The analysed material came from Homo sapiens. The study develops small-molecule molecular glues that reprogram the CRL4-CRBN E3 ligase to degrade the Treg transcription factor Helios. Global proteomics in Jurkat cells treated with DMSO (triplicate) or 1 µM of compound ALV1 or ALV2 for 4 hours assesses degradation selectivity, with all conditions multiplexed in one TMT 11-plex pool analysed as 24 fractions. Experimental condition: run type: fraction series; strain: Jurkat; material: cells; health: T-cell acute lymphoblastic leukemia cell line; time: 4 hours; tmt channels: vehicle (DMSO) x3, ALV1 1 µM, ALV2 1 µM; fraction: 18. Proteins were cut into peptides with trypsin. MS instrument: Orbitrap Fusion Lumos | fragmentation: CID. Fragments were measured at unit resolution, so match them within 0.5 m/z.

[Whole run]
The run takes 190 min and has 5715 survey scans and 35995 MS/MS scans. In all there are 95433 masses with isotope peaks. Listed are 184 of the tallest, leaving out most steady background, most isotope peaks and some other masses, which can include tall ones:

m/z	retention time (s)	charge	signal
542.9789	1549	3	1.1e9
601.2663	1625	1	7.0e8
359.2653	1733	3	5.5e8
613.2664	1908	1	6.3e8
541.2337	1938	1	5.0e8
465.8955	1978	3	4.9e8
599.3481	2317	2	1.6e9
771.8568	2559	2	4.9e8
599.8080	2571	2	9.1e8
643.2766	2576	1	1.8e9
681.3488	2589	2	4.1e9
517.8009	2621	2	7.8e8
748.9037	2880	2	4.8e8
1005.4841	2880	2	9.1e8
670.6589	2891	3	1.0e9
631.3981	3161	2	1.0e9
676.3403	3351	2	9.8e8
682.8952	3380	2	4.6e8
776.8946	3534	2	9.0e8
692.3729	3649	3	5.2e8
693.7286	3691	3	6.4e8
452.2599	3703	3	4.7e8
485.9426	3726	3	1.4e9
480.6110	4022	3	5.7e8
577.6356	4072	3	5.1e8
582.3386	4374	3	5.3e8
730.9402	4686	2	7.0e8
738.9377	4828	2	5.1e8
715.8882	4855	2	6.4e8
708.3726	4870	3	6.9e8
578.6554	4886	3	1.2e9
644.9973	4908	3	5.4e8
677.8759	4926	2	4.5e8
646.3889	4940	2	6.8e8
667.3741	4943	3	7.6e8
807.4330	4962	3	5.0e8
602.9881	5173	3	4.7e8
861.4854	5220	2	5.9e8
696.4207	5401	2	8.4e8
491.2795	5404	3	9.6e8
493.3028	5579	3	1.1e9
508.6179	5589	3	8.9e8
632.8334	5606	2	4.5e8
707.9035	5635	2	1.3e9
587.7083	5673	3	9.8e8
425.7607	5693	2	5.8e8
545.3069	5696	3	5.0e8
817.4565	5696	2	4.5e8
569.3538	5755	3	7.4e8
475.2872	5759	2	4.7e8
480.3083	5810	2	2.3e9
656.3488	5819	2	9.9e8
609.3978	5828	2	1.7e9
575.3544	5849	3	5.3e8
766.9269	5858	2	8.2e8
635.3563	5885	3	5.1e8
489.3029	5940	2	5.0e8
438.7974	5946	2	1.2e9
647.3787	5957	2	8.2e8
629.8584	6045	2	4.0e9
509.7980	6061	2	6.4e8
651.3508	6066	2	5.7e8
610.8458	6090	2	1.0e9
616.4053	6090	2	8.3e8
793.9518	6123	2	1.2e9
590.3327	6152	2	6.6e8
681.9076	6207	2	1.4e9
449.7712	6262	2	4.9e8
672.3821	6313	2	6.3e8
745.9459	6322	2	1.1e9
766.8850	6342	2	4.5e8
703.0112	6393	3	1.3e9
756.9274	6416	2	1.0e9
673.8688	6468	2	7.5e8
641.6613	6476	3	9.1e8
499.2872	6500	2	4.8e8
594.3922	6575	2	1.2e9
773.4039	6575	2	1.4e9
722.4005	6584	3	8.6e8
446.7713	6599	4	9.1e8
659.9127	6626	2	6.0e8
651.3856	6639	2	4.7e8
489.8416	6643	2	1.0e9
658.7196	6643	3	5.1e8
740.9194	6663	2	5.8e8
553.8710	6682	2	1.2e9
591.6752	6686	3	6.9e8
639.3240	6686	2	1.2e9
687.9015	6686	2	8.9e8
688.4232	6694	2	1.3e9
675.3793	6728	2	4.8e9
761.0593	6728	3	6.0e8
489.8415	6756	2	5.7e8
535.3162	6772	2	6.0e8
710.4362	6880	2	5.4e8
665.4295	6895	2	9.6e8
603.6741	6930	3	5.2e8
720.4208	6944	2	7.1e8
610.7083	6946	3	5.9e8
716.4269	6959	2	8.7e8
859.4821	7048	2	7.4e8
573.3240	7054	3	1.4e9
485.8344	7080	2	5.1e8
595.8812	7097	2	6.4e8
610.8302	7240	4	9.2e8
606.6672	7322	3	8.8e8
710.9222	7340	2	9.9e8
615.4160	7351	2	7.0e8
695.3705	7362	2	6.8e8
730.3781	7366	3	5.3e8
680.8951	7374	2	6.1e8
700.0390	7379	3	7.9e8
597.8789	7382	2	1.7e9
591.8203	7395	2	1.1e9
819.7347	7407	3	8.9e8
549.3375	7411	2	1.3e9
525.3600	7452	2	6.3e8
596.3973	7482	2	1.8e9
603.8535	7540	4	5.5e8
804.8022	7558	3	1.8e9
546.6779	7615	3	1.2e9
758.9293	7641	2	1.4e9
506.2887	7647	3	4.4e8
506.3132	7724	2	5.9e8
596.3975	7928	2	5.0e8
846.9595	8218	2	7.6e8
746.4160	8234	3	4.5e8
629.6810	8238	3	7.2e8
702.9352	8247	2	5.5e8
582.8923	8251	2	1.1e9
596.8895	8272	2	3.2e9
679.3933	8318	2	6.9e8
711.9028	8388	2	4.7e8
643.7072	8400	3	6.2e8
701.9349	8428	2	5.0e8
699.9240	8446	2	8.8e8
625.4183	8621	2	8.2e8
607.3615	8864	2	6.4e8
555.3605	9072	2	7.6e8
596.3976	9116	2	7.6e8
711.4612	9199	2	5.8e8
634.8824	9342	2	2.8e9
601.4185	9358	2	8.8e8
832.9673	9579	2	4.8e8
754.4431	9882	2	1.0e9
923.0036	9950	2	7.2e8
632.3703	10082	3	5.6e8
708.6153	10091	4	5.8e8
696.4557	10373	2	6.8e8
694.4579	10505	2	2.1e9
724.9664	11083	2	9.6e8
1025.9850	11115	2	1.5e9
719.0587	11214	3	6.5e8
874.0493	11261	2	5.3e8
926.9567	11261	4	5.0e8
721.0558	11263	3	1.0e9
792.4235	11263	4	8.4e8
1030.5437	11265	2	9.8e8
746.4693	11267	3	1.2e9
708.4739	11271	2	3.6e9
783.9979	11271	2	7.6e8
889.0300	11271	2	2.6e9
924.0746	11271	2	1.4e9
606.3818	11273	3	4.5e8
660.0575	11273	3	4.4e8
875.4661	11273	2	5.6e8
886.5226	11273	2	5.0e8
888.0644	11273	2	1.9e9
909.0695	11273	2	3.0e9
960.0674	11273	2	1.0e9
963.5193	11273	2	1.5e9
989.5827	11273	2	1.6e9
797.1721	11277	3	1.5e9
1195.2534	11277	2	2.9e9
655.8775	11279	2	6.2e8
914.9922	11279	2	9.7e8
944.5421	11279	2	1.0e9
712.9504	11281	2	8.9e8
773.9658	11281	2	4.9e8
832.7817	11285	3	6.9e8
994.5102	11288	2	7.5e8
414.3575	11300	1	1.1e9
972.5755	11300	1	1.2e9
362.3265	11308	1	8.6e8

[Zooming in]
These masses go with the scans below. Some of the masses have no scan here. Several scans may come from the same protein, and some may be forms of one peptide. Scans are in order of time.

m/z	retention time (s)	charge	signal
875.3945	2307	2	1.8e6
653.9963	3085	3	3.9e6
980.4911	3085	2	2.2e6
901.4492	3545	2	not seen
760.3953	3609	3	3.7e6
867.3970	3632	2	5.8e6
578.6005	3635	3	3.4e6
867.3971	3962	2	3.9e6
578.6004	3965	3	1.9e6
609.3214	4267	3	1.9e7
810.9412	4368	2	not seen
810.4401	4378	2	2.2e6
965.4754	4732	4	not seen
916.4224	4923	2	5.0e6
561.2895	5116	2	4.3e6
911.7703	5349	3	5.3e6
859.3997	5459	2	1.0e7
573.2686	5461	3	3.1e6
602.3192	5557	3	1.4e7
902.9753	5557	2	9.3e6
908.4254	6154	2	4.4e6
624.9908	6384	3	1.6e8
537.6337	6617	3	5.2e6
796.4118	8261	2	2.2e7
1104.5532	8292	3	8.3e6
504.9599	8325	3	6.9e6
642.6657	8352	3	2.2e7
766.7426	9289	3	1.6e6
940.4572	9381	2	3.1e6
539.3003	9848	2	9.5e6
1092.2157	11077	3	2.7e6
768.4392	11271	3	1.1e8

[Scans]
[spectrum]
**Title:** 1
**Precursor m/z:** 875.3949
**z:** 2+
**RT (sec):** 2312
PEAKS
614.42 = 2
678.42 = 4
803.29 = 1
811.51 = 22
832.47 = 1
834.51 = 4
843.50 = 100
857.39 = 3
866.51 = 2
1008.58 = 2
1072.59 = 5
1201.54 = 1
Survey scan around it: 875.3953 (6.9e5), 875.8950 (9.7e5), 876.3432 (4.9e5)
Possible peptides:
#1 [+229.1629]-YIM[+15.9949]C[+57.0215]GSDEM[+15.9949]NIR (weak, 60%)
#2 another sequence or form (weak, 40%)
Fragment annotation:
| m/z | ion |
|---|---|
| 678.42 | y5 |
| 1072.59 | b7 |
| 1201.54 | b8 |

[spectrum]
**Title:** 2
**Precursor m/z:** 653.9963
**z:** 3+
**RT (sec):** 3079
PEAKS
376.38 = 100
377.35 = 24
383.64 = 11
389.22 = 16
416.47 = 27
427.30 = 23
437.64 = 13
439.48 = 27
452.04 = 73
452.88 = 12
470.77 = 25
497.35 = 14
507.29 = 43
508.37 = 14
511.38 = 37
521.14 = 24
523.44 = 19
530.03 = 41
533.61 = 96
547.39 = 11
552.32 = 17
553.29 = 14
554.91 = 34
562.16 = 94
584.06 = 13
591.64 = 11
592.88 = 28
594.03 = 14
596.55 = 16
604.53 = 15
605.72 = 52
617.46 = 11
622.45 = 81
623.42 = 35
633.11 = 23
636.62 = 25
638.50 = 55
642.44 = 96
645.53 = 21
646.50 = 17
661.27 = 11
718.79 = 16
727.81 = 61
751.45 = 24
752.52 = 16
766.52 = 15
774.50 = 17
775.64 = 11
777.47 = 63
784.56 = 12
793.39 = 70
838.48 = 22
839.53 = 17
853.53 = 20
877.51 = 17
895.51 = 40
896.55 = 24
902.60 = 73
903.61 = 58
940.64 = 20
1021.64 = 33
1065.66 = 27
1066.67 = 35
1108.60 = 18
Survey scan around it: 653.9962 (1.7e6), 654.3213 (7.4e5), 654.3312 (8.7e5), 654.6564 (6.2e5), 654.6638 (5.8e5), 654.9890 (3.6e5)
Possible peptides:
#1 [+229.1629]-ESTVQGAYGSEDMK[+229.1629] (very strong, 99%)
Fragment annotation:
| m/z | ion |
|---|---|
| 376.38 | y1 |
| 507.29 | y2 |
| 622.45 | y3 |
| 751.45 | y4 |
| 838.48 | y5 |
| 895.51 | y6 |
| 530.03 | y7++ |
| 547.39 | b3 |
| 774.50 | b5 |
| 902.60 | b7 |
| 452.04 | b7++ |
| 1065.66 | b8 |
| 533.61 | b8++ |
| 562.16 | b9++ |
| 605.72 | b10++ |
| 727.81 | b12++ |
| 877.51 | y6-H2O |
| 596.55 | b10-H2O++ |
| 377.35 | y1 iso1 |
| 508.37 | y2 iso1 |
| 623.42 | y3 iso1 |
| 896.55 | y6 iso1 |

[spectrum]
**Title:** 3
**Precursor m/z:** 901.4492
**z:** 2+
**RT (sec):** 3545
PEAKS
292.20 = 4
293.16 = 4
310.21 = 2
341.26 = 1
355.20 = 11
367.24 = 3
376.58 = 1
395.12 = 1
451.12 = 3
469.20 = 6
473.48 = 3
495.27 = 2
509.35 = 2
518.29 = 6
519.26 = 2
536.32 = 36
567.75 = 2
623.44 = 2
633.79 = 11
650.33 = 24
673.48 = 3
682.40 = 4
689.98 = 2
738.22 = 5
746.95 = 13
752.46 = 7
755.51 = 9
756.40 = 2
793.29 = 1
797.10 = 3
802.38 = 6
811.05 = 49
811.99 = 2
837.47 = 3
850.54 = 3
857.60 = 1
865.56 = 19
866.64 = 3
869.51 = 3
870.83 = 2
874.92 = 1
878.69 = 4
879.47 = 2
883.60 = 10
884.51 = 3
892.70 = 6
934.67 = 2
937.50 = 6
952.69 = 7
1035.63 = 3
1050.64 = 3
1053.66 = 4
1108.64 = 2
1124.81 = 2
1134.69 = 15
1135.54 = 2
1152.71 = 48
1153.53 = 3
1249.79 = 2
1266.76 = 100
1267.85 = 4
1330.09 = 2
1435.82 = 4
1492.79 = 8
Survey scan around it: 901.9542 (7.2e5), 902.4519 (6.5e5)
Possible peptides:
#1 [+229.1629]-HGAGAEISTVNPEQY (very strong, 99%)
Fragment annotation:
| m/z | ion |
|---|---|
| 310.21 | y2 |
| 536.32 | y4 |
| 650.33 | y5 |
| 850.54 | y7 |
| 937.50 | y8 |
| 1050.64 | y9 |
| 1435.82 | y14 |
| 367.24 | b1 |
| 495.27 | b3 |
| 623.44 | b5 |
| 752.46 | b6 |
| 865.56 | b7 |
| 952.69 | b8 |
| 1053.66 | b9 |
| 1152.71 | b10 |
| 1266.76 | b11 |
| 633.79 | b11++ |
| 682.40 | b12++ |
| 1492.79 | b13 |
| 746.95 | b13++ |
| 811.05 | b14++ |
| 292.20 | y2-H2O |
| 518.29 | y4-H2O |
| 934.67 | b8-H2O |
| 1035.63 | b9-H2O |
| 1134.69 | b10-H2O |
| 1249.79 | b11-NH3 |
| 837.47 | a7 |
| 892.70 | precursor-H2O++ |
| 866.64 | b7 iso1 |
| 1135.54 | b10-H2O iso1 |
| 1153.53 | b10 iso1 |
| 1267.85 | b11 iso1 |

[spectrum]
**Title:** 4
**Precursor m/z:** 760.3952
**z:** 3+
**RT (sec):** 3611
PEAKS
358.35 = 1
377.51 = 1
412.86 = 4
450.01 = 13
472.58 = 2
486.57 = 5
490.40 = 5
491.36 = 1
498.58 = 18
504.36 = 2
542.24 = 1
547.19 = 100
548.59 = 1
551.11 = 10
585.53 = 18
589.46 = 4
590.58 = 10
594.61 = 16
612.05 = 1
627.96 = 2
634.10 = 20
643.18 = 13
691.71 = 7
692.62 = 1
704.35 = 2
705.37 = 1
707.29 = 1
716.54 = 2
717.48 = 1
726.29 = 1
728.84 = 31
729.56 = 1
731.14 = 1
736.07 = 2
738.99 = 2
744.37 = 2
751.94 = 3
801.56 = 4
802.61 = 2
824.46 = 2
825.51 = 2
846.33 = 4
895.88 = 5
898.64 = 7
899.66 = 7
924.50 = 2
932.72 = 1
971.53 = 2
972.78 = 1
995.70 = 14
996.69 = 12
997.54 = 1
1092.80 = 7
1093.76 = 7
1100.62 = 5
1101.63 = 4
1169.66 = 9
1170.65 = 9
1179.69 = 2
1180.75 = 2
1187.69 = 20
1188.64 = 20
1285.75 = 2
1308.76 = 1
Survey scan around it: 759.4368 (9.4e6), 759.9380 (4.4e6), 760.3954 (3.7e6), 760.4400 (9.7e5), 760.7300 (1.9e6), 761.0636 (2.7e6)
Possible peptides:
#1 [+229.1629]-QEEHAFESPPPPDVGGK[+229.1629] (very strong, 99%)
Fragment annotation:
| m/z | ion |
|---|---|
| 490.40 | y3 |
| 589.46 | y4 |
| 801.56 | y6 |
| 898.64 | y7 |
| 450.01 | y7++ |
| 995.70 | y8 |
| 498.58 | y8++ |
| 1092.80 | y9 |
| 547.19 | y9++ |
| 590.58 | y10++ |
| 728.84 | y12++ |
| 412.86 | b5++ |
| 486.57 | b6++ |
| 1100.62 | b7 |
| 551.11 | b7++ |
| 1187.69 | b8 |
| 594.61 | b8++ |
| 643.18 | b9++ |
| 691.71 | b10++ |
| 1169.66 | b8-H2O |
| 1170.65 | b8-NH3 |
| 585.53 | b8-H2O++ |
| 634.10 | b9-H2O++ |
| 491.36 | y3 iso1 |
| 802.61 | y6 iso1 |
| 1101.63 | b7 iso1 |

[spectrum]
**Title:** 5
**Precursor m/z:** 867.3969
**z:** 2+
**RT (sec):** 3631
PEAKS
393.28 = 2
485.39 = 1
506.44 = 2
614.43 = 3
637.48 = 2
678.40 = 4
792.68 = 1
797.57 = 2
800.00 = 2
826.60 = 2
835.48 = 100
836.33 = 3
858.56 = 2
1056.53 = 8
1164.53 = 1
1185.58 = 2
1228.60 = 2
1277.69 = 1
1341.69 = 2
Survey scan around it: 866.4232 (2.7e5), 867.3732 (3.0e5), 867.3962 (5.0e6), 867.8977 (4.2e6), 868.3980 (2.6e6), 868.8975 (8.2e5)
Possible peptides:
#1 [+229.1629]-YIMC[+57.0215]GSDEM[+15.9949]NIR (very strong, 99%)
Fragment annotation:
| m/z | ion |
|---|---|
| 678.40 | y5 |
| 506.44 | b2 |
| 637.48 | b3 |
| 1056.53 | b7 |
| 1185.58 | b8 |
| 858.56 | precursor-H2O++ |

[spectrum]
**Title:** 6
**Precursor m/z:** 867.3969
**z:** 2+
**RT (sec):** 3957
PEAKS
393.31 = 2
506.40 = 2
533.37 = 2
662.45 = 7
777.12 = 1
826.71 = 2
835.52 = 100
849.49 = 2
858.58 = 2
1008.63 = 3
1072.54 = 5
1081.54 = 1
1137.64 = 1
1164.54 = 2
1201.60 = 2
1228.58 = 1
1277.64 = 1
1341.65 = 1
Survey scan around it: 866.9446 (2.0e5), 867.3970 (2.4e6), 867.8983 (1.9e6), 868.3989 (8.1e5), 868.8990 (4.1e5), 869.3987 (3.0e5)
Possible peptides:
#1 [+229.1629]-YIM[+15.9949]C[+57.0215]GSDEMNIR (strong, 90%)
Fragment annotation:
| m/z | ion |
|---|---|
| 533.37 | y4 |
| 662.45 | y5 |
| 393.31 | b1 |
| 506.40 | b2 |
| 1072.54 | b7 |
| 1201.60 | b8 |

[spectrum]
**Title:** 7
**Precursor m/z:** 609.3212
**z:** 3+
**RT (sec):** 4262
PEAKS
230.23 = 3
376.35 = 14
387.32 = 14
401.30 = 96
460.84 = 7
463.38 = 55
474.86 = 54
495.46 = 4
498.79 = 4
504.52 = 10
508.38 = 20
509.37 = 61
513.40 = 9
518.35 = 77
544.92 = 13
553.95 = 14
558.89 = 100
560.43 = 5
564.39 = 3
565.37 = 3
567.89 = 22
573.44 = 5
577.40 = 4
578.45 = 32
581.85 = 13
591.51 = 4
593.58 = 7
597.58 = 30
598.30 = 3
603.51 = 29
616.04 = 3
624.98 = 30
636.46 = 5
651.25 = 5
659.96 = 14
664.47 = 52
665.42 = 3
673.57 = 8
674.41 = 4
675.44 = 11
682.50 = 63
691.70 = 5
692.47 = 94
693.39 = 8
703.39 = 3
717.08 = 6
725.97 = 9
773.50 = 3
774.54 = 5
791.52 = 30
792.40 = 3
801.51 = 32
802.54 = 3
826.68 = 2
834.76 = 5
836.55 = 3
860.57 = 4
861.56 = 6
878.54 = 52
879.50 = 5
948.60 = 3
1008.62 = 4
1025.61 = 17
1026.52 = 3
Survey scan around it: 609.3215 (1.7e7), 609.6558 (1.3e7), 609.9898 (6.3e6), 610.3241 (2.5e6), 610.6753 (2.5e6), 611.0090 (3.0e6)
Possible peptides:
#1 [+229.1629]-YDGVHFSVNDSK[+229.1629] (very strong, 99%)
Fragment annotation:
| m/z | ion |
|---|---|
| 376.35 | y1 |
| 463.38 | y2 |
| 578.45 | y3 |
| 692.47 | y4 |
| 791.52 | y5 |
| 878.54 | y6 |
| 1025.61 | y7 |
| 513.40 | y7++ |
| 581.85 | y8++ |
| 659.96 | y10++ |
| 508.38 | b2 |
| 664.47 | b4 |
| 801.51 | b5 |
| 401.30 | b5++ |
| 948.60 | b6 |
| 474.86 | b6++ |
| 518.35 | b7++ |
| 567.89 | b8++ |
| 624.98 | b9++ |
| 682.50 | b10++ |
| 725.97 | b11++ |
| 560.43 | y3-H2O |
| 675.44 | y4-NH3 |
| 774.54 | y5-NH3 |
| 860.57 | y6-H2O |
| 861.56 | y6-NH3 |
| 1008.62 | y7-NH3 |
| 504.52 | y7-H2O++ |
| 509.37 | b7-H2O++ |
| 558.89 | b8-H2O++ |
| 636.46 | a4 |
| 603.51 | precursor-H2O+++ |
| 665.42 | b4 iso1 |
| 693.39 | y4 iso1 |
| 792.40 | y5 iso1 |
| 802.54 | b5 iso1 |
| 879.50 | y6 iso1 |
| 1026.52 | y7 iso1 |

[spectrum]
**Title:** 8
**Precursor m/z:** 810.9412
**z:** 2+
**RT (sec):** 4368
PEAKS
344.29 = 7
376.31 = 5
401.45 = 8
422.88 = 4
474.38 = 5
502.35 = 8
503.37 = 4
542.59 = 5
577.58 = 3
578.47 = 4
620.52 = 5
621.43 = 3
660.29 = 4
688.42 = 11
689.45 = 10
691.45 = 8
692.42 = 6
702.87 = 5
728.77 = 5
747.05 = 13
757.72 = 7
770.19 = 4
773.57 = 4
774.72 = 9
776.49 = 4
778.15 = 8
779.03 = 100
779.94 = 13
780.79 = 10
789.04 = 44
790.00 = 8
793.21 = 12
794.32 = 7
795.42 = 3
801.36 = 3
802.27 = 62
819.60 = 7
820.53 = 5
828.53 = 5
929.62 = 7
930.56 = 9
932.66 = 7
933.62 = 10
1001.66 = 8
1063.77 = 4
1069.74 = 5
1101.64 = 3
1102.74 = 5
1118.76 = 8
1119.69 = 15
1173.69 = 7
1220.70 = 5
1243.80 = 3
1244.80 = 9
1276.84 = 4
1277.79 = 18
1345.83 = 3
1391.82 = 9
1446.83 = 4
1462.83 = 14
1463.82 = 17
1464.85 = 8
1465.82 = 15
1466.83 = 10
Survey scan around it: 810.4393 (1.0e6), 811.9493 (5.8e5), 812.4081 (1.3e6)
Possible peptides:
#1 [+229.1629]-NGTWLQ[+0.9840]ATAATTR (moderate, 70%)
#2 [+229.1629]-NGTWLQATAATTR as its M+1 isotope (very weak, 10%)
#3 [+229.1629]-N[+0.9840]GTWLQATAATTR (very weak, 5%)
Deamidation and a 13C precursor both add about 1 Da.
Fragment annotation (first sequence):
| m/z | ion |
|---|---|
| 620.52 | y6 |
| 691.45 | y7 |
| 933.62 | y9 |
| 1119.69 | y10 |
| 1220.70 | y11 |
| 1277.79 | y12 |
| 344.29 | b1 |
| 401.45 | b2 |
| 688.42 | b4 |
| 930.56 | b6 |
| 1001.66 | b7 |
| 1173.69 | b9 |
| 1244.80 | b10 |
| 1345.83 | b11 |
| 1446.83 | b12 |
| 1101.64 | y10-H2O |
| 474.38 | a3 |
| 773.57 | a5 |
| 802.27 | precursor-H2O++ |

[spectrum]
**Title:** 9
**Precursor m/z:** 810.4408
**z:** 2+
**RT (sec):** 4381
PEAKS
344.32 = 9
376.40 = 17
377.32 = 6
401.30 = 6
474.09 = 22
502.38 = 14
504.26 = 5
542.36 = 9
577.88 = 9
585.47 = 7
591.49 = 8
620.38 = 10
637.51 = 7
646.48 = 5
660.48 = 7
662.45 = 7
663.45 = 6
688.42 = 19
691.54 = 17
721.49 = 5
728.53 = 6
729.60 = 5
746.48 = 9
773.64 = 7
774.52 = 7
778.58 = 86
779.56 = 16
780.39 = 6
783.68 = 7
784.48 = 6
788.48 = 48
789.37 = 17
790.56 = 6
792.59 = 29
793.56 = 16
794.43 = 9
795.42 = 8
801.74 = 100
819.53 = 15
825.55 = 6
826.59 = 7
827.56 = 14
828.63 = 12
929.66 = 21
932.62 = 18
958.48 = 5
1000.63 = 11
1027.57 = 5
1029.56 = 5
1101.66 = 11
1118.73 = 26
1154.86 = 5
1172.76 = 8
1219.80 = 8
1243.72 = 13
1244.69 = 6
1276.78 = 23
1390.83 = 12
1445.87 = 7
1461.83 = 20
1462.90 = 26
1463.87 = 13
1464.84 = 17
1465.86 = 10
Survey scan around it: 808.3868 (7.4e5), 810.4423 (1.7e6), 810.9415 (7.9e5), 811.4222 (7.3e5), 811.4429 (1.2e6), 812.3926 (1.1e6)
Possible peptides:
#1 [+229.1629]-NGTWLQATAATTR (very strong, 99%)
Fragment annotation:
| m/z | ion |
|---|---|
| 377.32 | y3 |
| 620.38 | y6 |
| 691.54 | y7 |
| 819.53 | y8 |
| 932.62 | y9 |
| 1118.73 | y10 |
| 1219.80 | y11 |
| 1276.78 | y12 |
| 344.32 | b1 |
| 401.30 | b2 |
| 502.38 | b3 |
| 688.42 | b4 |
| 929.66 | b6 |
| 1000.63 | b7 |
| 1101.66 | b8 |
| 1172.76 | b9 |
| 1243.72 | b10 |
| 1445.87 | b12 |
| 783.68 | b5-H2O |
| 1154.86 | b9-H2O |
| 660.48 | a4 |
| 773.64 | a5 |
| 801.74 | precursor-H2O++ |
| 1244.69 | b10 iso1 |

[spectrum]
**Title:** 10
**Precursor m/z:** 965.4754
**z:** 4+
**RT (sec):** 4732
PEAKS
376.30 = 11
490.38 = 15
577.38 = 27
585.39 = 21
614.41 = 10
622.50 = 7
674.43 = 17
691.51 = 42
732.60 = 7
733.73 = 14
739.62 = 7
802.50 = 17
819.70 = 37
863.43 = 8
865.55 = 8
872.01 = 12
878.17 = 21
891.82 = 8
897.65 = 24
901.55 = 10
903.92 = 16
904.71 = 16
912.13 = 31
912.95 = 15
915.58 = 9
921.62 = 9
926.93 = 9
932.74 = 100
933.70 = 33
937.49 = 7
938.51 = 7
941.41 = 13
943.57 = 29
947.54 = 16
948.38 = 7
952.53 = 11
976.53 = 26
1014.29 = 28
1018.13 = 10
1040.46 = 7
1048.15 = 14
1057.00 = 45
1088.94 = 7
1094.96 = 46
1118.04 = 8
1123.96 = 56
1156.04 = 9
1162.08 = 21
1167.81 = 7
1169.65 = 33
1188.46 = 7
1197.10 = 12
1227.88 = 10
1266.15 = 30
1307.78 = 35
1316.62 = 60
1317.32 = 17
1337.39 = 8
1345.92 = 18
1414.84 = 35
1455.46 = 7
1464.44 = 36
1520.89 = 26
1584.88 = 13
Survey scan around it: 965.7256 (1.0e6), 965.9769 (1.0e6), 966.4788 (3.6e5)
Possible peptides:
#1 [+229.1629]-DHNDAEEEPEAGDSVGNVHEGLTPVVIQNSNK[+229.1629] (very strong, 99%)
Fragment annotation:
| m/z | ion |
|---|---|
| 376.30 | y1 |
| 490.38 | y2 |
| 577.38 | y3 |
| 691.51 | y4 |
| 819.70 | y5 |
| 932.74 | y6 |
| 1227.88 | y9 |
| 614.41 | y9++ |
| 1018.13 | y17++ |
| 1197.10 | y21++ |
| 865.55 | y23+++ |
| 1345.92 | y24++ |
| 897.65 | y24+++ |
| 1088.94 | y29+++ |
| 1040.46 | b7 |
| 1169.65 | b8 |
| 585.39 | b8++ |
| 863.43 | b14++ |
| 941.41 | b16++ |
| 1048.15 | b18++ |
| 1266.15 | b22++ |
| 1316.62 | b23++ |
| 1414.84 | b25++ |
| 1464.44 | b26++ |
| 1520.89 | b27++ |
| 1584.88 | b28++ |
| 1057.00 | b28+++ |
| 1094.96 | b29+++ |
| 1123.96 | b30+++ |
| 1162.08 | b31+++ |
| 674.43 | y4-NH3 |
| 802.50 | y5-NH3 |
| 915.58 | y6-NH3 |
| 1188.46 | y21-H2O++ |
| 1307.78 | b23-H2O++ |
| 1455.46 | b26-H2O++ |
| 933.70 | y6 iso1 |

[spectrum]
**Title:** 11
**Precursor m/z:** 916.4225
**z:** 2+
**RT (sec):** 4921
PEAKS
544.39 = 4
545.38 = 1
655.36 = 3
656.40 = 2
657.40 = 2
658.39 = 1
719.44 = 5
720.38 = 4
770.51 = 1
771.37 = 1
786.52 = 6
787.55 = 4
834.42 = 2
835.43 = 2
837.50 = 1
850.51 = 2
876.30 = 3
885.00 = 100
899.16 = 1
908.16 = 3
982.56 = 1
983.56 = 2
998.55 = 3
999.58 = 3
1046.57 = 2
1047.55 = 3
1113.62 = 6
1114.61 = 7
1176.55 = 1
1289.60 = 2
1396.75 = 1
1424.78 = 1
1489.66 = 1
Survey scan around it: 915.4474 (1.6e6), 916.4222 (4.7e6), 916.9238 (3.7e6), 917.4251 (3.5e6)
Possible peptides:
#1 [+229.1629]-NAEIEPDDYFM[+15.9949]SR (strong, 90%)
Fragment annotation:
| m/z | ion |
|---|---|
| 719.44 | y5 |
| 834.42 | y6 |
| 1046.57 | y8 |
| 544.39 | b3 |
| 786.52 | b5 |
| 998.55 | b7 |
| 1113.62 | b8 |
| 545.38 | b3 iso1 |

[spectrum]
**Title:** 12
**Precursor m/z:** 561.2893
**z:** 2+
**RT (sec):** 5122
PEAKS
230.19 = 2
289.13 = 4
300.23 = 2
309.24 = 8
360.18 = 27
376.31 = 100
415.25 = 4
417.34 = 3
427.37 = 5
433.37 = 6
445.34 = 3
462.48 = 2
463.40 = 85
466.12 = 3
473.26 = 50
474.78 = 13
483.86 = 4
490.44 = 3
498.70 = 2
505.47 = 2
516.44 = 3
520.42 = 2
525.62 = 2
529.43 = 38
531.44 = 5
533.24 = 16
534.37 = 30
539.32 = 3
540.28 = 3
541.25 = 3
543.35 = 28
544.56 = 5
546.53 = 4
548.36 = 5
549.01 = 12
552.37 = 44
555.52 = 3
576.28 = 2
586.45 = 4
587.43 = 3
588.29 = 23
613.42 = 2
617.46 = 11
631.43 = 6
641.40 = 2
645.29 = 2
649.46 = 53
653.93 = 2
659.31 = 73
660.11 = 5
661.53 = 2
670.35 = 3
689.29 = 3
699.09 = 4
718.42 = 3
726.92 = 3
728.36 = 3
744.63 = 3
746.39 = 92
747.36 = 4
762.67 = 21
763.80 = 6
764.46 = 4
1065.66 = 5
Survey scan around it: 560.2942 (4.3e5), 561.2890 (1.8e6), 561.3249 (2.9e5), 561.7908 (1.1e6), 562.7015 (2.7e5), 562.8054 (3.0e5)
Possible peptides:
#1 [+42.0106]-MDALDASK[+229.1629] (very strong, 99%)
Fragment annotation:
| m/z | ion |
|---|---|
| 376.31 | y1 |
| 463.40 | y2 |
| 534.37 | y3 |
| 649.46 | y4 |
| 762.67 | y5 |
| 417.34 | y6++ |
| 474.78 | y7++ |
| 289.13 | b2 |
| 360.18 | b3 |
| 473.26 | b4 |
| 588.29 | b5 |
| 659.31 | b6 |
| 746.39 | b7 |
| 516.44 | y3-H2O |
| 631.43 | y4-H2O |
| 641.40 | b6-H2O |
| 728.36 | b7-H2O |
| 552.37 | precursor-H2O++ |
| 747.36 | b7 iso1 |
| 763.80 | y5 iso1 |

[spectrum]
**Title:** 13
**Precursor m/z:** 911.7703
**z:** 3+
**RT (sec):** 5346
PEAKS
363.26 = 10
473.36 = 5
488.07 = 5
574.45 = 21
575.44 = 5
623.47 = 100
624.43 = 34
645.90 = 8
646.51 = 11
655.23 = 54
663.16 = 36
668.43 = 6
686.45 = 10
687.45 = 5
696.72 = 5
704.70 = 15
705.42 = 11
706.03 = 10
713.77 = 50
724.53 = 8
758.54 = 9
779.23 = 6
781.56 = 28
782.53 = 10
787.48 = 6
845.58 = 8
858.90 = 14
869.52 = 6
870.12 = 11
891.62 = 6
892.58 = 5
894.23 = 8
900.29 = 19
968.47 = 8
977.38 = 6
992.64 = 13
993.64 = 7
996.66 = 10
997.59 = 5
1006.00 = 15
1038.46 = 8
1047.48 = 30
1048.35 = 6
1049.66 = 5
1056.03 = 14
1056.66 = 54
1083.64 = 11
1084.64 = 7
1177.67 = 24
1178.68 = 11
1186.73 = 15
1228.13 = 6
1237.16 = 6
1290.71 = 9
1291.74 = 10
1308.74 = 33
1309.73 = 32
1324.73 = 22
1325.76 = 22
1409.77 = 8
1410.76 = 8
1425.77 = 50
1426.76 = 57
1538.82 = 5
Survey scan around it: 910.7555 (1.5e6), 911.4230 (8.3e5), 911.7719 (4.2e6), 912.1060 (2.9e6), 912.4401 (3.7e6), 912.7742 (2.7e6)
Possible peptides:
#1 [+229.1629]-QDTPSSFGQFTPQSSQGTPYTSR (very strong, 99%)
Fragment annotation:
| m/z | ion |
|---|---|
| 363.26 | y3 |
| 623.47 | y5 |
| 724.53 | y6 |
| 781.56 | y7 |
| 996.66 | y9 |
| 1083.64 | y10 |
| 1308.74 | y12 |
| 655.23 | y12++ |
| 1409.77 | y13 |
| 705.42 | y13++ |
| 779.23 | y14++ |
| 473.36 | b2 |
| 574.45 | b3 |
| 758.54 | b5 |
| 845.58 | b6 |
| 992.64 | b7 |
| 1049.66 | b8 |
| 1177.67 | b9 |
| 1324.73 | b10 |
| 663.16 | b10++ |
| 1425.77 | b11 |
| 713.77 | b11++ |
| 869.52 | b14++ |
| 1056.03 | b18++ |
| 891.62 | y8-H2O |
| 1290.71 | y12-H2O |
| 1291.74 | y12-NH3 |
| 645.90 | y12-H2O++ |
| 1538.82 | y14-H2O |
| 704.70 | b11-H2O++ |
| 575.44 | b3 iso1 |
| 624.43 | y5 iso1 |
| 782.53 | y7 iso1 |
| 993.64 | b7 iso1 |
| 997.59 | y9 iso1 |
| 1084.64 | y10 iso1 |
| 1178.68 | b9 iso1 |
| 1309.73 | y12 iso1 |
| 1325.76 | b10 iso1 |
| 1410.76 | y13 iso1 |

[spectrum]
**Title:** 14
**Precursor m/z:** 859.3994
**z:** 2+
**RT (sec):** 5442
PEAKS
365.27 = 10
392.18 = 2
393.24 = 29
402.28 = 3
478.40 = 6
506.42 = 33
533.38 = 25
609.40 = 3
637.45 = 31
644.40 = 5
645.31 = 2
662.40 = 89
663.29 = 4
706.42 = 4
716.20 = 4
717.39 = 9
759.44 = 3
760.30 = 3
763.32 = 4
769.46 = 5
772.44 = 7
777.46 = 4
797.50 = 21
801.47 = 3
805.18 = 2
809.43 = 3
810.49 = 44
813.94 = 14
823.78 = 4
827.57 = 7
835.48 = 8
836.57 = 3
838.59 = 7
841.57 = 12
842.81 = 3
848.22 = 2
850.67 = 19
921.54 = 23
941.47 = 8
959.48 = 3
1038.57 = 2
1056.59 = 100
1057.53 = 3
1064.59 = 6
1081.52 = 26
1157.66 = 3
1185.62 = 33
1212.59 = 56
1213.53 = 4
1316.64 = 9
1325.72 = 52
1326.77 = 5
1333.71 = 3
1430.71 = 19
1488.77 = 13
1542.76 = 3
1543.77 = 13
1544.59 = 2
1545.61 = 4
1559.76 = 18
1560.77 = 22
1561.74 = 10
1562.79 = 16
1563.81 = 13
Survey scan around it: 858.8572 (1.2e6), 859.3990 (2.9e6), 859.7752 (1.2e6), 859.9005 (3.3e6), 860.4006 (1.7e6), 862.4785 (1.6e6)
Relative to scan 5, this peptide measures about 15.99 Da lighter. Shared peaks include scan 5's b2, b3, b7 and b8. Moved by the same mass: scan 5's y5 to 662.40.
Possible peptides:
#1 [+229.1629]-YIMC[+57.0215]GSDEMNIR (very strong, 99%)
Fragment annotation:
| m/z | ion |
|---|---|
| 402.28 | y3 |
| 533.38 | y4 |
| 662.40 | y5 |
| 777.46 | y6 |
| 921.54 | y8 |
| 1081.52 | y9 |
| 1212.59 | y10 |
| 1325.72 | y11 |
| 393.24 | b1 |
| 506.42 | b2 |
| 637.45 | b3 |
| 797.50 | b4 |
| 941.47 | b6 |
| 1056.59 | b7 |
| 1185.62 | b8 |
| 1316.64 | b9 |
| 1430.71 | b10 |
| 1543.77 | b11 |
| 644.40 | y5-H2O |
| 759.44 | y6-H2O |
| 1064.59 | y9-NH3 |
| 1038.57 | b7-H2O |
| 365.27 | a1 |
| 478.40 | a2 |
| 609.40 | a3 |
| 769.46 | a4 |
| 1157.66 | a8 |
| 850.67 | precursor-H2O++ |
| 663.29 | y5 iso1 |
| 1057.53 | b7 iso1 |
| 1213.53 | y10 iso1 |
| 1326.77 | y11 iso1 |
| 1544.59 | b11 iso1 |

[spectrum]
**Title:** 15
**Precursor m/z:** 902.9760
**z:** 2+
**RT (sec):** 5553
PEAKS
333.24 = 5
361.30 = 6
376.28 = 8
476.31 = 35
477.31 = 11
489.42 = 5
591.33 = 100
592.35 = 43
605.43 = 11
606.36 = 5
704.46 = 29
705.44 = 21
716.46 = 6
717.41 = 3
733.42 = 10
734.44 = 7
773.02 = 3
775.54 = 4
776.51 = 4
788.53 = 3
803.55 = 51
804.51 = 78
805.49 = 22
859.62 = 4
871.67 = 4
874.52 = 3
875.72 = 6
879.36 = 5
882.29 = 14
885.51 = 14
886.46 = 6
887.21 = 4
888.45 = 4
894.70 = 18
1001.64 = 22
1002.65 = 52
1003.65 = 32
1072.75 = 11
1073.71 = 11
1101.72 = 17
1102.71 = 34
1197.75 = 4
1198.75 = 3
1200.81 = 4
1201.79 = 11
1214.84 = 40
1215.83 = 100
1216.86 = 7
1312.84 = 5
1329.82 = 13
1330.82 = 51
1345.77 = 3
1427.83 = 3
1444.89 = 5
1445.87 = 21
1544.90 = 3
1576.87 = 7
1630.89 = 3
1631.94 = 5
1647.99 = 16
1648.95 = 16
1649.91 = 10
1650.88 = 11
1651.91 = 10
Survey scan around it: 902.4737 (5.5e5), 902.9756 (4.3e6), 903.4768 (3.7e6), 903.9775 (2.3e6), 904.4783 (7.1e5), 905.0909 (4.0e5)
Possible peptides:
#1 [+229.1629]-MDDIVVVAQGSQASR (very strong, 99%)
Fragment annotation:
| m/z | ion |
|---|---|
| 333.24 | y3 |
| 605.43 | y6 |
| 733.42 | y7 |
| 804.51 | y8 |
| 1002.65 | y10 |
| 1101.72 | y11 |
| 1214.84 | y12 |
| 1329.82 | y13 |
| 361.30 | b1 |
| 476.31 | b2 |
| 591.33 | b3 |
| 704.46 | b4 |
| 803.55 | b5 |
| 1001.64 | b7 |
| 1072.75 | b8 |
| 1200.81 | b9 |
| 1630.89 | b14 |
| 716.46 | y7-NH3 |
| 1197.75 | y12-NH3 |
| 1312.84 | y13-NH3 |
| 1427.83 | y14-NH3 |
| 775.54 | a5 |
| 874.52 | a6 |
| 885.51 | y9-H2O or b6-NH3 |
| 477.31 | b2 iso1 |
| 592.35 | b3 iso1 |
| 606.36 | y6 iso1 |
| 717.41 | y7-NH3 iso1 |
| 805.49 | y8 iso1 |
| 1003.65 | y10 iso1 |
| 1198.75 | y12-NH3 iso1 |

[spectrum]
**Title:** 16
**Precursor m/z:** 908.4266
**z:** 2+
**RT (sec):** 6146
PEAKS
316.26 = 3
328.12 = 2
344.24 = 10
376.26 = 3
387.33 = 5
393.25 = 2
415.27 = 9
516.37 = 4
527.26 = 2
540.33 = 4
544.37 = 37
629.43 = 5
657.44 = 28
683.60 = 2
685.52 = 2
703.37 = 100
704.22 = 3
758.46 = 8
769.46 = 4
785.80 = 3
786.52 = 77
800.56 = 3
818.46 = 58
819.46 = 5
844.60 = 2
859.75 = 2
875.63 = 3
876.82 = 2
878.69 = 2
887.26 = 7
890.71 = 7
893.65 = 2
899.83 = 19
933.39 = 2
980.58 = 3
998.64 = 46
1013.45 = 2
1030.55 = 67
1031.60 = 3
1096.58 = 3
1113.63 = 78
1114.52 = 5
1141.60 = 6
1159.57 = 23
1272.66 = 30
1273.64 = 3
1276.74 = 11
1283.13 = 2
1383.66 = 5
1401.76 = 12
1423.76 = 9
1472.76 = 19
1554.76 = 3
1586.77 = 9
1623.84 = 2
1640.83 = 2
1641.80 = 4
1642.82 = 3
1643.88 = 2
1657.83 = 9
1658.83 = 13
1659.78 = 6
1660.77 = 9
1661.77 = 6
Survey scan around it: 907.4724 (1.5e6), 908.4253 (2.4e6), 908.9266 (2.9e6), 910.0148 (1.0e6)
Compared with scan 11, the neutral mass is about 15.99 Da lighter. Shared peaks include scan 11's b3, b5, b7 and b8. Moved by the same mass: scan 11's y5 to 703.37, y6 to 818.46, y8 to 1030.55.
Possible peptides:
#1 [+229.1629]-NAEIEPDDYFMSR (very strong, 99%)
Fragment annotation:
| m/z | ion |
|---|---|
| 393.25 | y3 |
| 540.33 | y4 |
| 703.37 | y5 |
| 818.46 | y6 |
| 933.39 | y7 |
| 1030.55 | y8 |
| 1159.57 | y9 |
| 1272.66 | y10 |
| 1401.76 | y11 |
| 1472.76 | y12 |
| 344.24 | b1 |
| 415.27 | b2 |
| 544.37 | b3 |
| 657.44 | b4 |
| 786.52 | b5 |
| 998.64 | b7 |
| 1113.63 | b8 |
| 1276.74 | b9 |
| 1423.76 | b10 |
| 1554.76 | b11 |
| 1641.80 | b12 |
| 376.26 | y3-NH3 |
| 685.52 | y5-H2O |
| 800.56 | y6-H2O |
| 1013.45 | y8-NH3 |
| 1141.60 | y9-H2O |
| 1383.66 | y11-H2O |
| 769.46 | b5-NH3 |
| 980.58 | b7-H2O |
| 1096.58 | b8-NH3 |
| 1623.84 | b12-H2O |
| 316.26 | a1 |
| 387.33 | a2 |
| 516.37 | a3 |
| 629.43 | a4 |
| 758.46 | a5 |
| 899.83 | precursor-H2O++ |
| 704.22 | y5 iso1 |
| 819.46 | y6 iso1 |
| 1031.60 | y8 iso1 |
| 1114.52 | b8 iso1 |
| 1273.64 | y10 iso1 |
| 1642.82 | b12 iso1 |

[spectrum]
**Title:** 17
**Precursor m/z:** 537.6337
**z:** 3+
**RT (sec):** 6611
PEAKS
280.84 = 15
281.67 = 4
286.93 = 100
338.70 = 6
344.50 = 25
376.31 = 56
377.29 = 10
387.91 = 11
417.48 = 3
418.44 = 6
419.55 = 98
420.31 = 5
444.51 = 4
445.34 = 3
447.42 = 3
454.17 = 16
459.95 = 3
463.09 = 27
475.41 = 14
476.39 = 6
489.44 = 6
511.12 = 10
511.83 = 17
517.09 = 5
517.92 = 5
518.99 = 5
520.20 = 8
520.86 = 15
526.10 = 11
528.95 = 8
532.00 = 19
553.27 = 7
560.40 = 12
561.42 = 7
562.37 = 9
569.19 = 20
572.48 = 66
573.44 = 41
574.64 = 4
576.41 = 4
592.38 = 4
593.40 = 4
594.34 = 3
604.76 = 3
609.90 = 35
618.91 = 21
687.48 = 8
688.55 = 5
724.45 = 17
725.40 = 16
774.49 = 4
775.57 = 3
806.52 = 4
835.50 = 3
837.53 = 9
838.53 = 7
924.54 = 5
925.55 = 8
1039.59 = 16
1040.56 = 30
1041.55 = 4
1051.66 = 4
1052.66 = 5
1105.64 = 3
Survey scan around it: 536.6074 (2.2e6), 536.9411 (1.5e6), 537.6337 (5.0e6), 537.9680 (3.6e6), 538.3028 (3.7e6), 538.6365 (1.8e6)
Possible peptides:
#1 [+229.1629]-AYEMLSDPVK[+229.1629] (very strong, 99%)
Fragment annotation:
| m/z | ion |
|---|---|
| 376.31 | y1 |
| 475.41 | y2 |
| 572.48 | y3 |
| 286.93 | y3++ |
| 687.48 | y4 |
| 344.50 | y4++ |
| 774.49 | y5 |
| 387.91 | y5++ |
| 444.51 | y6++ |
| 593.40 | b3 |
| 724.45 | b4 |
| 837.53 | b5 |
| 419.55 | b5++ |
| 924.54 | b6 |
| 463.09 | b6++ |
| 1039.59 | b7 |
| 520.20 | b7++ |
| 569.19 | b8++ |
| 532.00 | precursor-H2O+++ |
| 377.29 | y1 iso1 |

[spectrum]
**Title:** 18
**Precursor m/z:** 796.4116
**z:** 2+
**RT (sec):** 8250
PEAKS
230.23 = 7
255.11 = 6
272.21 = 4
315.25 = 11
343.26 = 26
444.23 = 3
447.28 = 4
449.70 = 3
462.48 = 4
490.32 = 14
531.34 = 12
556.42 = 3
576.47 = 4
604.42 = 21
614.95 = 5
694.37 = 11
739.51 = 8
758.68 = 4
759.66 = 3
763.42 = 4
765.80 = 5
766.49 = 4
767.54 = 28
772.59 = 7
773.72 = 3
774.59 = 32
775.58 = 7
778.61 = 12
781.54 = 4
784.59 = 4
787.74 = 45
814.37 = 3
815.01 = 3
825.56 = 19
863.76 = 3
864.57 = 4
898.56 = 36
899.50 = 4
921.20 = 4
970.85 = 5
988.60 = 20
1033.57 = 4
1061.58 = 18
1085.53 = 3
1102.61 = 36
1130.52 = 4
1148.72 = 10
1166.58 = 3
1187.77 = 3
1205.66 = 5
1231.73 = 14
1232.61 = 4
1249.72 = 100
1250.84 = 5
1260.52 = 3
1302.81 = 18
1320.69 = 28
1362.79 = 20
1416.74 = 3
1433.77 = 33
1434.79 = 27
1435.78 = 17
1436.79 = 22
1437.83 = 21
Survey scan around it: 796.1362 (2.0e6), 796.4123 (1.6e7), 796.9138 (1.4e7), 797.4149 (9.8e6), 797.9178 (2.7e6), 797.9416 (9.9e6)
Possible peptides:
#1 [+229.1629]-LFNYMYSTAPR (very strong, 99%)
Fragment annotation:
| m/z | ion |
|---|---|
| 272.21 | y2 |
| 444.23 | y4 |
| 531.34 | y5 |
| 694.37 | y6 |
| 825.56 | y7 |
| 988.60 | y8 |
| 1102.61 | y9 |
| 490.32 | b2 |
| 604.42 | b3 |
| 767.54 | b4 |
| 898.56 | b5 |
| 1061.58 | b6 |
| 1148.72 | b7 |
| 1320.69 | b9 |
| 255.11 | y2-NH3 |
| 1085.53 | y9-NH3 |
| 1130.52 | b7-H2O |
| 1231.73 | b8-H2O |
| 1302.81 | b9-H2O |
| 315.25 | a1 |
| 462.48 | a2 |
| 576.47 | a3 |
| 739.51 | a4 |
| 1033.57 | a6 |
| 343.26 | y3 or b1 |
| 1249.72 | y10 or b8 |
| 787.74 | precursor-H2O++ |
| 899.50 | b5 iso1 |

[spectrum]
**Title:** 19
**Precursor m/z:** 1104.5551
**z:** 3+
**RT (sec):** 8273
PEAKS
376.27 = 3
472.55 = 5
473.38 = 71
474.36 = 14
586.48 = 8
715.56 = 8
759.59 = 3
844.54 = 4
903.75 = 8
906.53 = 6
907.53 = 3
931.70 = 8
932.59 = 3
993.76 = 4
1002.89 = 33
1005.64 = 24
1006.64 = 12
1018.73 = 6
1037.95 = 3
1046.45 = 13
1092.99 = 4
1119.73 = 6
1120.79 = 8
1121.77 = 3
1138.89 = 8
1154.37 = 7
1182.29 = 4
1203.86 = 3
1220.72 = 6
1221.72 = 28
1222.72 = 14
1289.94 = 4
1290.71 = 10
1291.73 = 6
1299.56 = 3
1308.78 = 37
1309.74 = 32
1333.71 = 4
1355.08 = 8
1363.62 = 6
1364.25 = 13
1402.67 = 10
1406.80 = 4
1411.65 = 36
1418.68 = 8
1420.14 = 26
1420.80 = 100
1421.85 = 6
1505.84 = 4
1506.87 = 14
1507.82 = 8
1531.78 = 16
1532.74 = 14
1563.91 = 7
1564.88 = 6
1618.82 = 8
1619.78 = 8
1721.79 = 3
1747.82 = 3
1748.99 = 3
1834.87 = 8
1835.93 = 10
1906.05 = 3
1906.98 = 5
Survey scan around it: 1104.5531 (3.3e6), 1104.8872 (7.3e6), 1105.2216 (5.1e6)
Possible peptides:
#1 [+229.1629]-VVDESFVDTSPTGPSSADATTSSEELPK[+229.1629] (very strong, 99%)
Fragment annotation:
| m/z | ion |
|---|---|
| 376.27 | y1 |
| 473.38 | y2 |
| 586.48 | y3 |
| 715.56 | y4 |
| 844.54 | y5 |
| 931.70 | y6 |
| 1018.73 | y7 |
| 1119.73 | y8 |
| 1220.72 | y9 |
| 1406.80 | y11 |
| 1748.99 | y15 |
| 903.75 | y16++ |
| 1906.98 | y17 |
| 1002.89 | y18++ |
| 1154.37 | y21++ |
| 759.59 | b5 |
| 906.53 | b6 |
| 1005.64 | b7 |
| 1120.79 | b8 |
| 1221.72 | b9 |
| 1308.78 | b10 |
| 1506.87 | b12 |
| 1563.91 | b13 |
| 1747.82 | b15 |
| 1834.87 | b16 |
| 1906.05 | b17 |
| 1363.62 | b25++ |
| 1420.14 | b26++ |
| 993.76 | y18-H2O++ |
| 1182.29 | b22-H2O++ |
| 1411.65 | b26-H2O++ |
| 1046.45 | y19++ or b19++ |
| 474.36 | y2 iso1 |
| 907.53 | b6 iso1 |
| 932.59 | y6 iso1 |
| 1006.64 | b7 iso1 |
| 1121.77 | b8 iso1 |
| 1222.72 | b9 iso1 |
| 1309.74 | b10 iso1 |
| 1507.82 | b12 iso1 |
| 1835.93 | b16 iso1 |

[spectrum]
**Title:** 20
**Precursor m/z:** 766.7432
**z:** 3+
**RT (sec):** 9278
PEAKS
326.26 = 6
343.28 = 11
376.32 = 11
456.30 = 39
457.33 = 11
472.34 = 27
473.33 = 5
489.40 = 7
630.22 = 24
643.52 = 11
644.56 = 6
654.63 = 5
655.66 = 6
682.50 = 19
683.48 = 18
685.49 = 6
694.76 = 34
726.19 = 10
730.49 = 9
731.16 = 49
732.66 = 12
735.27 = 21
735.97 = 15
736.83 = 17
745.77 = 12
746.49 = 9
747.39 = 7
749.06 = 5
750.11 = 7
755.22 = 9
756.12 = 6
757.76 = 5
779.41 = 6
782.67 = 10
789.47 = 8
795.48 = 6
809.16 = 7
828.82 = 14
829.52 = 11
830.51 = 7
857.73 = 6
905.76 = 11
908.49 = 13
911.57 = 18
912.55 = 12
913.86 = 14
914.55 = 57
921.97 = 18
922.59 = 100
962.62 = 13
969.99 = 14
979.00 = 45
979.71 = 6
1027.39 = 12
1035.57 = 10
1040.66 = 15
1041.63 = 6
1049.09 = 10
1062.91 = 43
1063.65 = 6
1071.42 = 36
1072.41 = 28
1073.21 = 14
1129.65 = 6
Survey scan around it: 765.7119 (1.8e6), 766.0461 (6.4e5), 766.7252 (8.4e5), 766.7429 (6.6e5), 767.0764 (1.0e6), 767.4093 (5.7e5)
Possible peptides:
#1 [+229.1629]-LEPNVEELC[+57.0215]RFPELPAR (very strong, 99%)
Fragment annotation:
| m/z | ion |
|---|---|
| 456.30 | y4 |
| 682.50 | y6 |
| 829.52 | y7 |
| 630.22 | y10++ |
| 694.76 | y11++ |
| 472.34 | b2 |
| 782.67 | b5 |
| 911.57 | b6 |
| 1040.66 | b7 |
| 809.16 | b11++ |
| 857.73 | b12++ |
| 921.97 | b13++ |
| 1027.39 | b15++ |
| 1062.91 | b16++ |
| 326.26 | y3-NH3 |
| 685.49 | y11-H2O++ |
| 750.11 | y12-H2O++ |
| 343.28 | y3 or b1 |
| 457.33 | y4 iso1 |
| 473.33 | b2 iso1 |
| 830.51 | y7 iso1 |
| 912.55 | b6 iso1 |
| 1041.63 | b7 iso1 |

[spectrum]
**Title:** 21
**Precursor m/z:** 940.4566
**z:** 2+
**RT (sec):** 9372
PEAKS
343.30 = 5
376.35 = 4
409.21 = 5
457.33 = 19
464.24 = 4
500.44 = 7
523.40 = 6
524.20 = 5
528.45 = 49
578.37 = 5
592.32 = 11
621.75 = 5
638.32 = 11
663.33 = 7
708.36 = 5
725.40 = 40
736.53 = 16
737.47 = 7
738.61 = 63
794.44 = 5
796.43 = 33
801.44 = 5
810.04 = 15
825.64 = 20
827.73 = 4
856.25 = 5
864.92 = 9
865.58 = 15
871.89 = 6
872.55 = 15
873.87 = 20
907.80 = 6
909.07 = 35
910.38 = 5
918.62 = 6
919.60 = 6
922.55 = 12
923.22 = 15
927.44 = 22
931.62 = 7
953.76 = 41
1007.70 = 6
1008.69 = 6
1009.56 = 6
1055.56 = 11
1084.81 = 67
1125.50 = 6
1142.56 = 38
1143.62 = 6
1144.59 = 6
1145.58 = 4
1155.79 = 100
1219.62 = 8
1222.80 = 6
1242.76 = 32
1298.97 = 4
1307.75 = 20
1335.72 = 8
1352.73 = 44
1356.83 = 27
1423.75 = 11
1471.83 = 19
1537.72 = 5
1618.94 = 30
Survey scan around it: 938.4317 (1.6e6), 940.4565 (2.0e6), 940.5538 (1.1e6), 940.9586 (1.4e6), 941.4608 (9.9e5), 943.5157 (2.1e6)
Possible peptides:
#1 [+229.1629]-LNAPLSQMASNDFQD (very strong, 99%)
Fragment annotation:
| m/z | ion |
|---|---|
| 409.21 | y3 |
| 638.32 | y5 |
| 725.40 | y6 |
| 796.43 | y7 |
| 927.44 | y8 |
| 1055.56 | y9 |
| 1142.56 | y10 |
| 1352.73 | y12 |
| 1423.75 | y13 |
| 1537.72 | y14 |
| 343.30 | b1 |
| 457.33 | b2 |
| 528.45 | b3 |
| 738.61 | b5 |
| 825.64 | b6 |
| 953.76 | b7 |
| 1084.81 | b8 |
| 1155.79 | b9 |
| 1242.76 | b10 |
| 1356.83 | b11 |
| 1471.83 | b12 |
| 1618.94 | b13 |
| 708.36 | y6-NH3 |
| 910.38 | y8-NH3 |
| 1125.50 | y10-NH3 |
| 1335.72 | y12-NH3 |
| 500.44 | a3 |
| 931.62 | precursor-H2O++ |
| 1143.62 | y10 iso1 |

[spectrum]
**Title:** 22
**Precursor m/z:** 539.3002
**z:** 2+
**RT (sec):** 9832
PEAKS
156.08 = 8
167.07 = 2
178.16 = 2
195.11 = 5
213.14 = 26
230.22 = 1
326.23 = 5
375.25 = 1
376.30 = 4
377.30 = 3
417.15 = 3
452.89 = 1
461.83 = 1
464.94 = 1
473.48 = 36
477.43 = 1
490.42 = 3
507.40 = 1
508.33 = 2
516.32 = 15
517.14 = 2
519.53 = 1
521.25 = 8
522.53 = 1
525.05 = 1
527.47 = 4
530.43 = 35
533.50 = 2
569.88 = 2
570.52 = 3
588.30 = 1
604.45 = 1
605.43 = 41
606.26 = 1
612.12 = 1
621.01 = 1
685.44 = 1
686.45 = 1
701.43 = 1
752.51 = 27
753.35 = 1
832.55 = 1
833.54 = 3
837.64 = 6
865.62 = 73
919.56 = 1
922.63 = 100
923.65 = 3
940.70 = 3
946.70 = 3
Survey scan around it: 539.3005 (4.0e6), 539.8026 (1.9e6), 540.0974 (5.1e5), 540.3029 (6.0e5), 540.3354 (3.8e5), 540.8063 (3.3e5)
Possible peptides:
#1 [+229.1629]-FLDFIGH (very strong, 99%)
Fragment annotation:
| m/z | ion |
|---|---|
| 156.08 | y1 |
| 213.14 | y2 |
| 326.23 | y3 |
| 473.48 | y4 |
| 377.30 | b1 |
| 490.42 | b2 |
| 605.43 | b3 |
| 752.51 | b4 |
| 865.62 | b5 |
| 922.63 | b6 |
| 195.11 | y2-H2O |
| 837.64 | a5 |
| 530.43 | precursor-H2O++ |
| 606.26 | b3 iso1 |
| 753.35 | b4 iso1 |
| 923.65 | b6 iso1 |

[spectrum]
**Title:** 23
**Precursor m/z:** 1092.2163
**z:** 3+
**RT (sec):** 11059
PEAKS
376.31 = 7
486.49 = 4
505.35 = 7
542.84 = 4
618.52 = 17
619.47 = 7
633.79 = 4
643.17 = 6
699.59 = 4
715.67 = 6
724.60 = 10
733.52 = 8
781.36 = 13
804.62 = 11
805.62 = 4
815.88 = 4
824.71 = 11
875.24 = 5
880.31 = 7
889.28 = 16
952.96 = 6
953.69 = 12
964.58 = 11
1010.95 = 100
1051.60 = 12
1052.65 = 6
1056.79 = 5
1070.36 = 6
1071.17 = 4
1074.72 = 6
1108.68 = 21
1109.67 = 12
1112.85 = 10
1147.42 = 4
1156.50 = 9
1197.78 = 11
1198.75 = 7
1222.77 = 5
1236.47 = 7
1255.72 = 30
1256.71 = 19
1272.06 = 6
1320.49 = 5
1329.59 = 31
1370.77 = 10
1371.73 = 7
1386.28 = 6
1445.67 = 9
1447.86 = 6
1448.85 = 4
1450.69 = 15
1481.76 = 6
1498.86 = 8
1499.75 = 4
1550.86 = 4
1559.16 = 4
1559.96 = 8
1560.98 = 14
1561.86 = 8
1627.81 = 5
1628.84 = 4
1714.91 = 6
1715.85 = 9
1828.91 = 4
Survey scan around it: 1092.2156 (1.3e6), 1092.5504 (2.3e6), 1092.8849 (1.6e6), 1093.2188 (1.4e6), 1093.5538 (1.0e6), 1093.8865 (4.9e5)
Possible peptides:
#1 [+229.1629]-RPSEGQSLISYLSEQDFGSC[+57.0215]ADLEK[+229.1629] (very strong, 99%)
Fragment annotation:
| m/z | ion |
|---|---|
| 376.31 | y1 |
| 505.35 | y2 |
| 618.52 | y3 |
| 733.52 | y4 |
| 804.62 | y5 |
| 964.58 | y6 |
| 1051.60 | y7 |
| 1108.68 | y8 |
| 1255.72 | y9 |
| 1370.77 | y10 |
| 1498.86 | y11 |
| 1627.81 | y12 |
| 1714.91 | y13 |
| 1445.67 | y24++ |
| 699.59 | b4 |
| 486.49 | b7++ |
| 542.84 | b8++ |
| 1197.78 | b9 |
| 643.17 | b10++ |
| 1447.86 | b11 |
| 724.60 | b11++ |
| 1560.98 | b12 |
| 781.36 | b12++ |
| 824.71 | b13++ |
| 889.28 | b14++ |
| 1010.95 | b16++ |
| 1112.85 | b18++ |
| 1156.50 | b19++ |
| 1236.47 | b20++ |
| 1329.59 | b22++ |
| 1481.76 | y11-NH3 |
| 1056.79 | a8 |
| 619.47 | y3 iso1 |
| 1052.65 | y7 iso1 |
| 1109.67 | y8 iso1 |
| 1198.75 | b9 iso1 |
| 1256.71 | y9 iso1 |
| 1371.73 | y10 iso1 |
| 1448.85 | b11 iso1 |
| 1499.75 | y11 iso1 |
| 1561.86 | b12 iso1 |
| 1628.84 | y12 iso1 |

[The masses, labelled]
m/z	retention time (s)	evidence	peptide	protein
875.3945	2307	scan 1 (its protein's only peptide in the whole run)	[+229.1629]-YIM[+15.9949]C[+57.0215]GSDEM[+15.9949]NIR (uncertain)	DCAF13, if the peptide is right (rests on one peptide)
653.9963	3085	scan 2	[+229.1629]-ESTVQGAYGSEDMK[+229.1629]	GTF2E1
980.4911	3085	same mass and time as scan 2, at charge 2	[+229.1629]-ESTVQGAYGSEDMK[+229.1629]	GTF2E1
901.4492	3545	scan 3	[+229.1629]-HGAGAEISTVNPEQY	PIP4K2A (or a close relative)
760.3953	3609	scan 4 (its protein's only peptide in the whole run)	[+229.1629]-QEEHAFESPPPPDVGGK[+229.1629]	ZFYVE27 (rests on one peptide)
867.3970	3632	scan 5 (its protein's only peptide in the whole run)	[+229.1629]-YIMC[+57.0215]GSDEM[+15.9949]NIR	DCAF13 (rests on one peptide)
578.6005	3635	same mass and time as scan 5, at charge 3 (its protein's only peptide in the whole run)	[+229.1629]-YIMC[+57.0215]GSDEM[+15.9949]NIR	DCAF13 (rests on one peptide)
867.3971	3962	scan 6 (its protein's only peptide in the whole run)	[+229.1629]-YIM[+15.9949]C[+57.0215]GSDEMNIR	DCAF13 (rests on one peptide)
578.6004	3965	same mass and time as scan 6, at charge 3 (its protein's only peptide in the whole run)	[+229.1629]-YIM[+15.9949]C[+57.0215]GSDEMNIR	DCAF13 (rests on one peptide)
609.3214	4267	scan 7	[+229.1629]-YDGVHFSVNDSK[+229.1629]	SETD1A
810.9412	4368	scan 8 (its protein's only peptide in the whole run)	[+229.1629]-NGTWLQ[+0.9840]ATAATTR (uncertain)	DPH7 (rests on one peptide)
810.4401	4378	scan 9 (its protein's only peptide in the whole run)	[+229.1629]-NGTWLQATAATTR	DPH7 (rests on one peptide)
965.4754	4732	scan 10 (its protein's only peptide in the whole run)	[+229.1629]-DHNDAEEEPEAGDSVGNVHEGLTPVVIQNSNK[+229.1629]	ZBTB41 (rests on one peptide)
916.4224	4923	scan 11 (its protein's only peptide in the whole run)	[+229.1629]-NAEIEPDDYFM[+15.9949]SR	EXOG (rests on one peptide)
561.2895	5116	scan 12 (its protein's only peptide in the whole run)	[+42.0106]-MDALDASK[+229.1629]	UBA7 (rests on one peptide)
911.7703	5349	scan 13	[+229.1629]-QDTPSSFGQFTPQSSQGTPYTSR	SETD1A
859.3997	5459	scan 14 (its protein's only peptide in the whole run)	[+229.1629]-YIMC[+57.0215]GSDEMNIR	DCAF13 (rests on one peptide)
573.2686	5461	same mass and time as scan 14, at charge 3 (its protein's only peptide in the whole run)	[+229.1629]-YIMC[+57.0215]GSDEMNIR	DCAF13 (rests on one peptide)
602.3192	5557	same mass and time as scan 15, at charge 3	[+229.1629]-MDDIVVVAQGSQASR	BORCS5
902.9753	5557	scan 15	[+229.1629]-MDDIVVVAQGSQASR	BORCS5
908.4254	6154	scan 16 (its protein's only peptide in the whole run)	[+229.1629]-NAEIEPDDYFMSR	EXOG (rests on one peptide)
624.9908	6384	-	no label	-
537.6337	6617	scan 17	[+229.1629]-AYEMLSDPVK[+229.1629]	DNAJC2
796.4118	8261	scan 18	[+229.1629]-LFNYMYSTAPR	PDK1 (or a close relative)
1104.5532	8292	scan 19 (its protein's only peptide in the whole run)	[+229.1629]-VVDESFVDTSPTGPSSADATTSSEELPK[+229.1629]	POLR3H (rests on one peptide)
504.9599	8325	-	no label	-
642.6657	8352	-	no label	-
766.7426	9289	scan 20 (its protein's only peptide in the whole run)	[+229.1629]-LEPNVEELC[+57.0215]RFPELPAR	CHTF18 (rests on one peptide)
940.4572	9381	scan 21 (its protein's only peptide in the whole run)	[+229.1629]-LNAPLSQMASNDFQD	KCTD20 (rests on one peptide)
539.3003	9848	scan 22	[+229.1629]-FLDFIGH	PIP4K2A
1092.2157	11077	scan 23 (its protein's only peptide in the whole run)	[+229.1629]-RPSEGQSLISYLSEQDFGSC[+57.0215]ADLEK[+229.1629]	RUBCN (rests on one peptide)
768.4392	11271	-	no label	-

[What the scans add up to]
- Scans 3 and 22: 2 peptides of Phosphatidylinositol 5-phosphate 4-kinase type-2 alpha (PIP4K2A, P48426). These scans cover residues 379-393 and 397-403 of its 406 residues. 1 of the peptides could also come from a close relative.
- Scans 7 and 13: 2 peptides of Histone-lysine N-methyltransferase SETD1A (SETD1A, O15047). These scans cover residues 42-53 and 254-276 of its 1707 residues.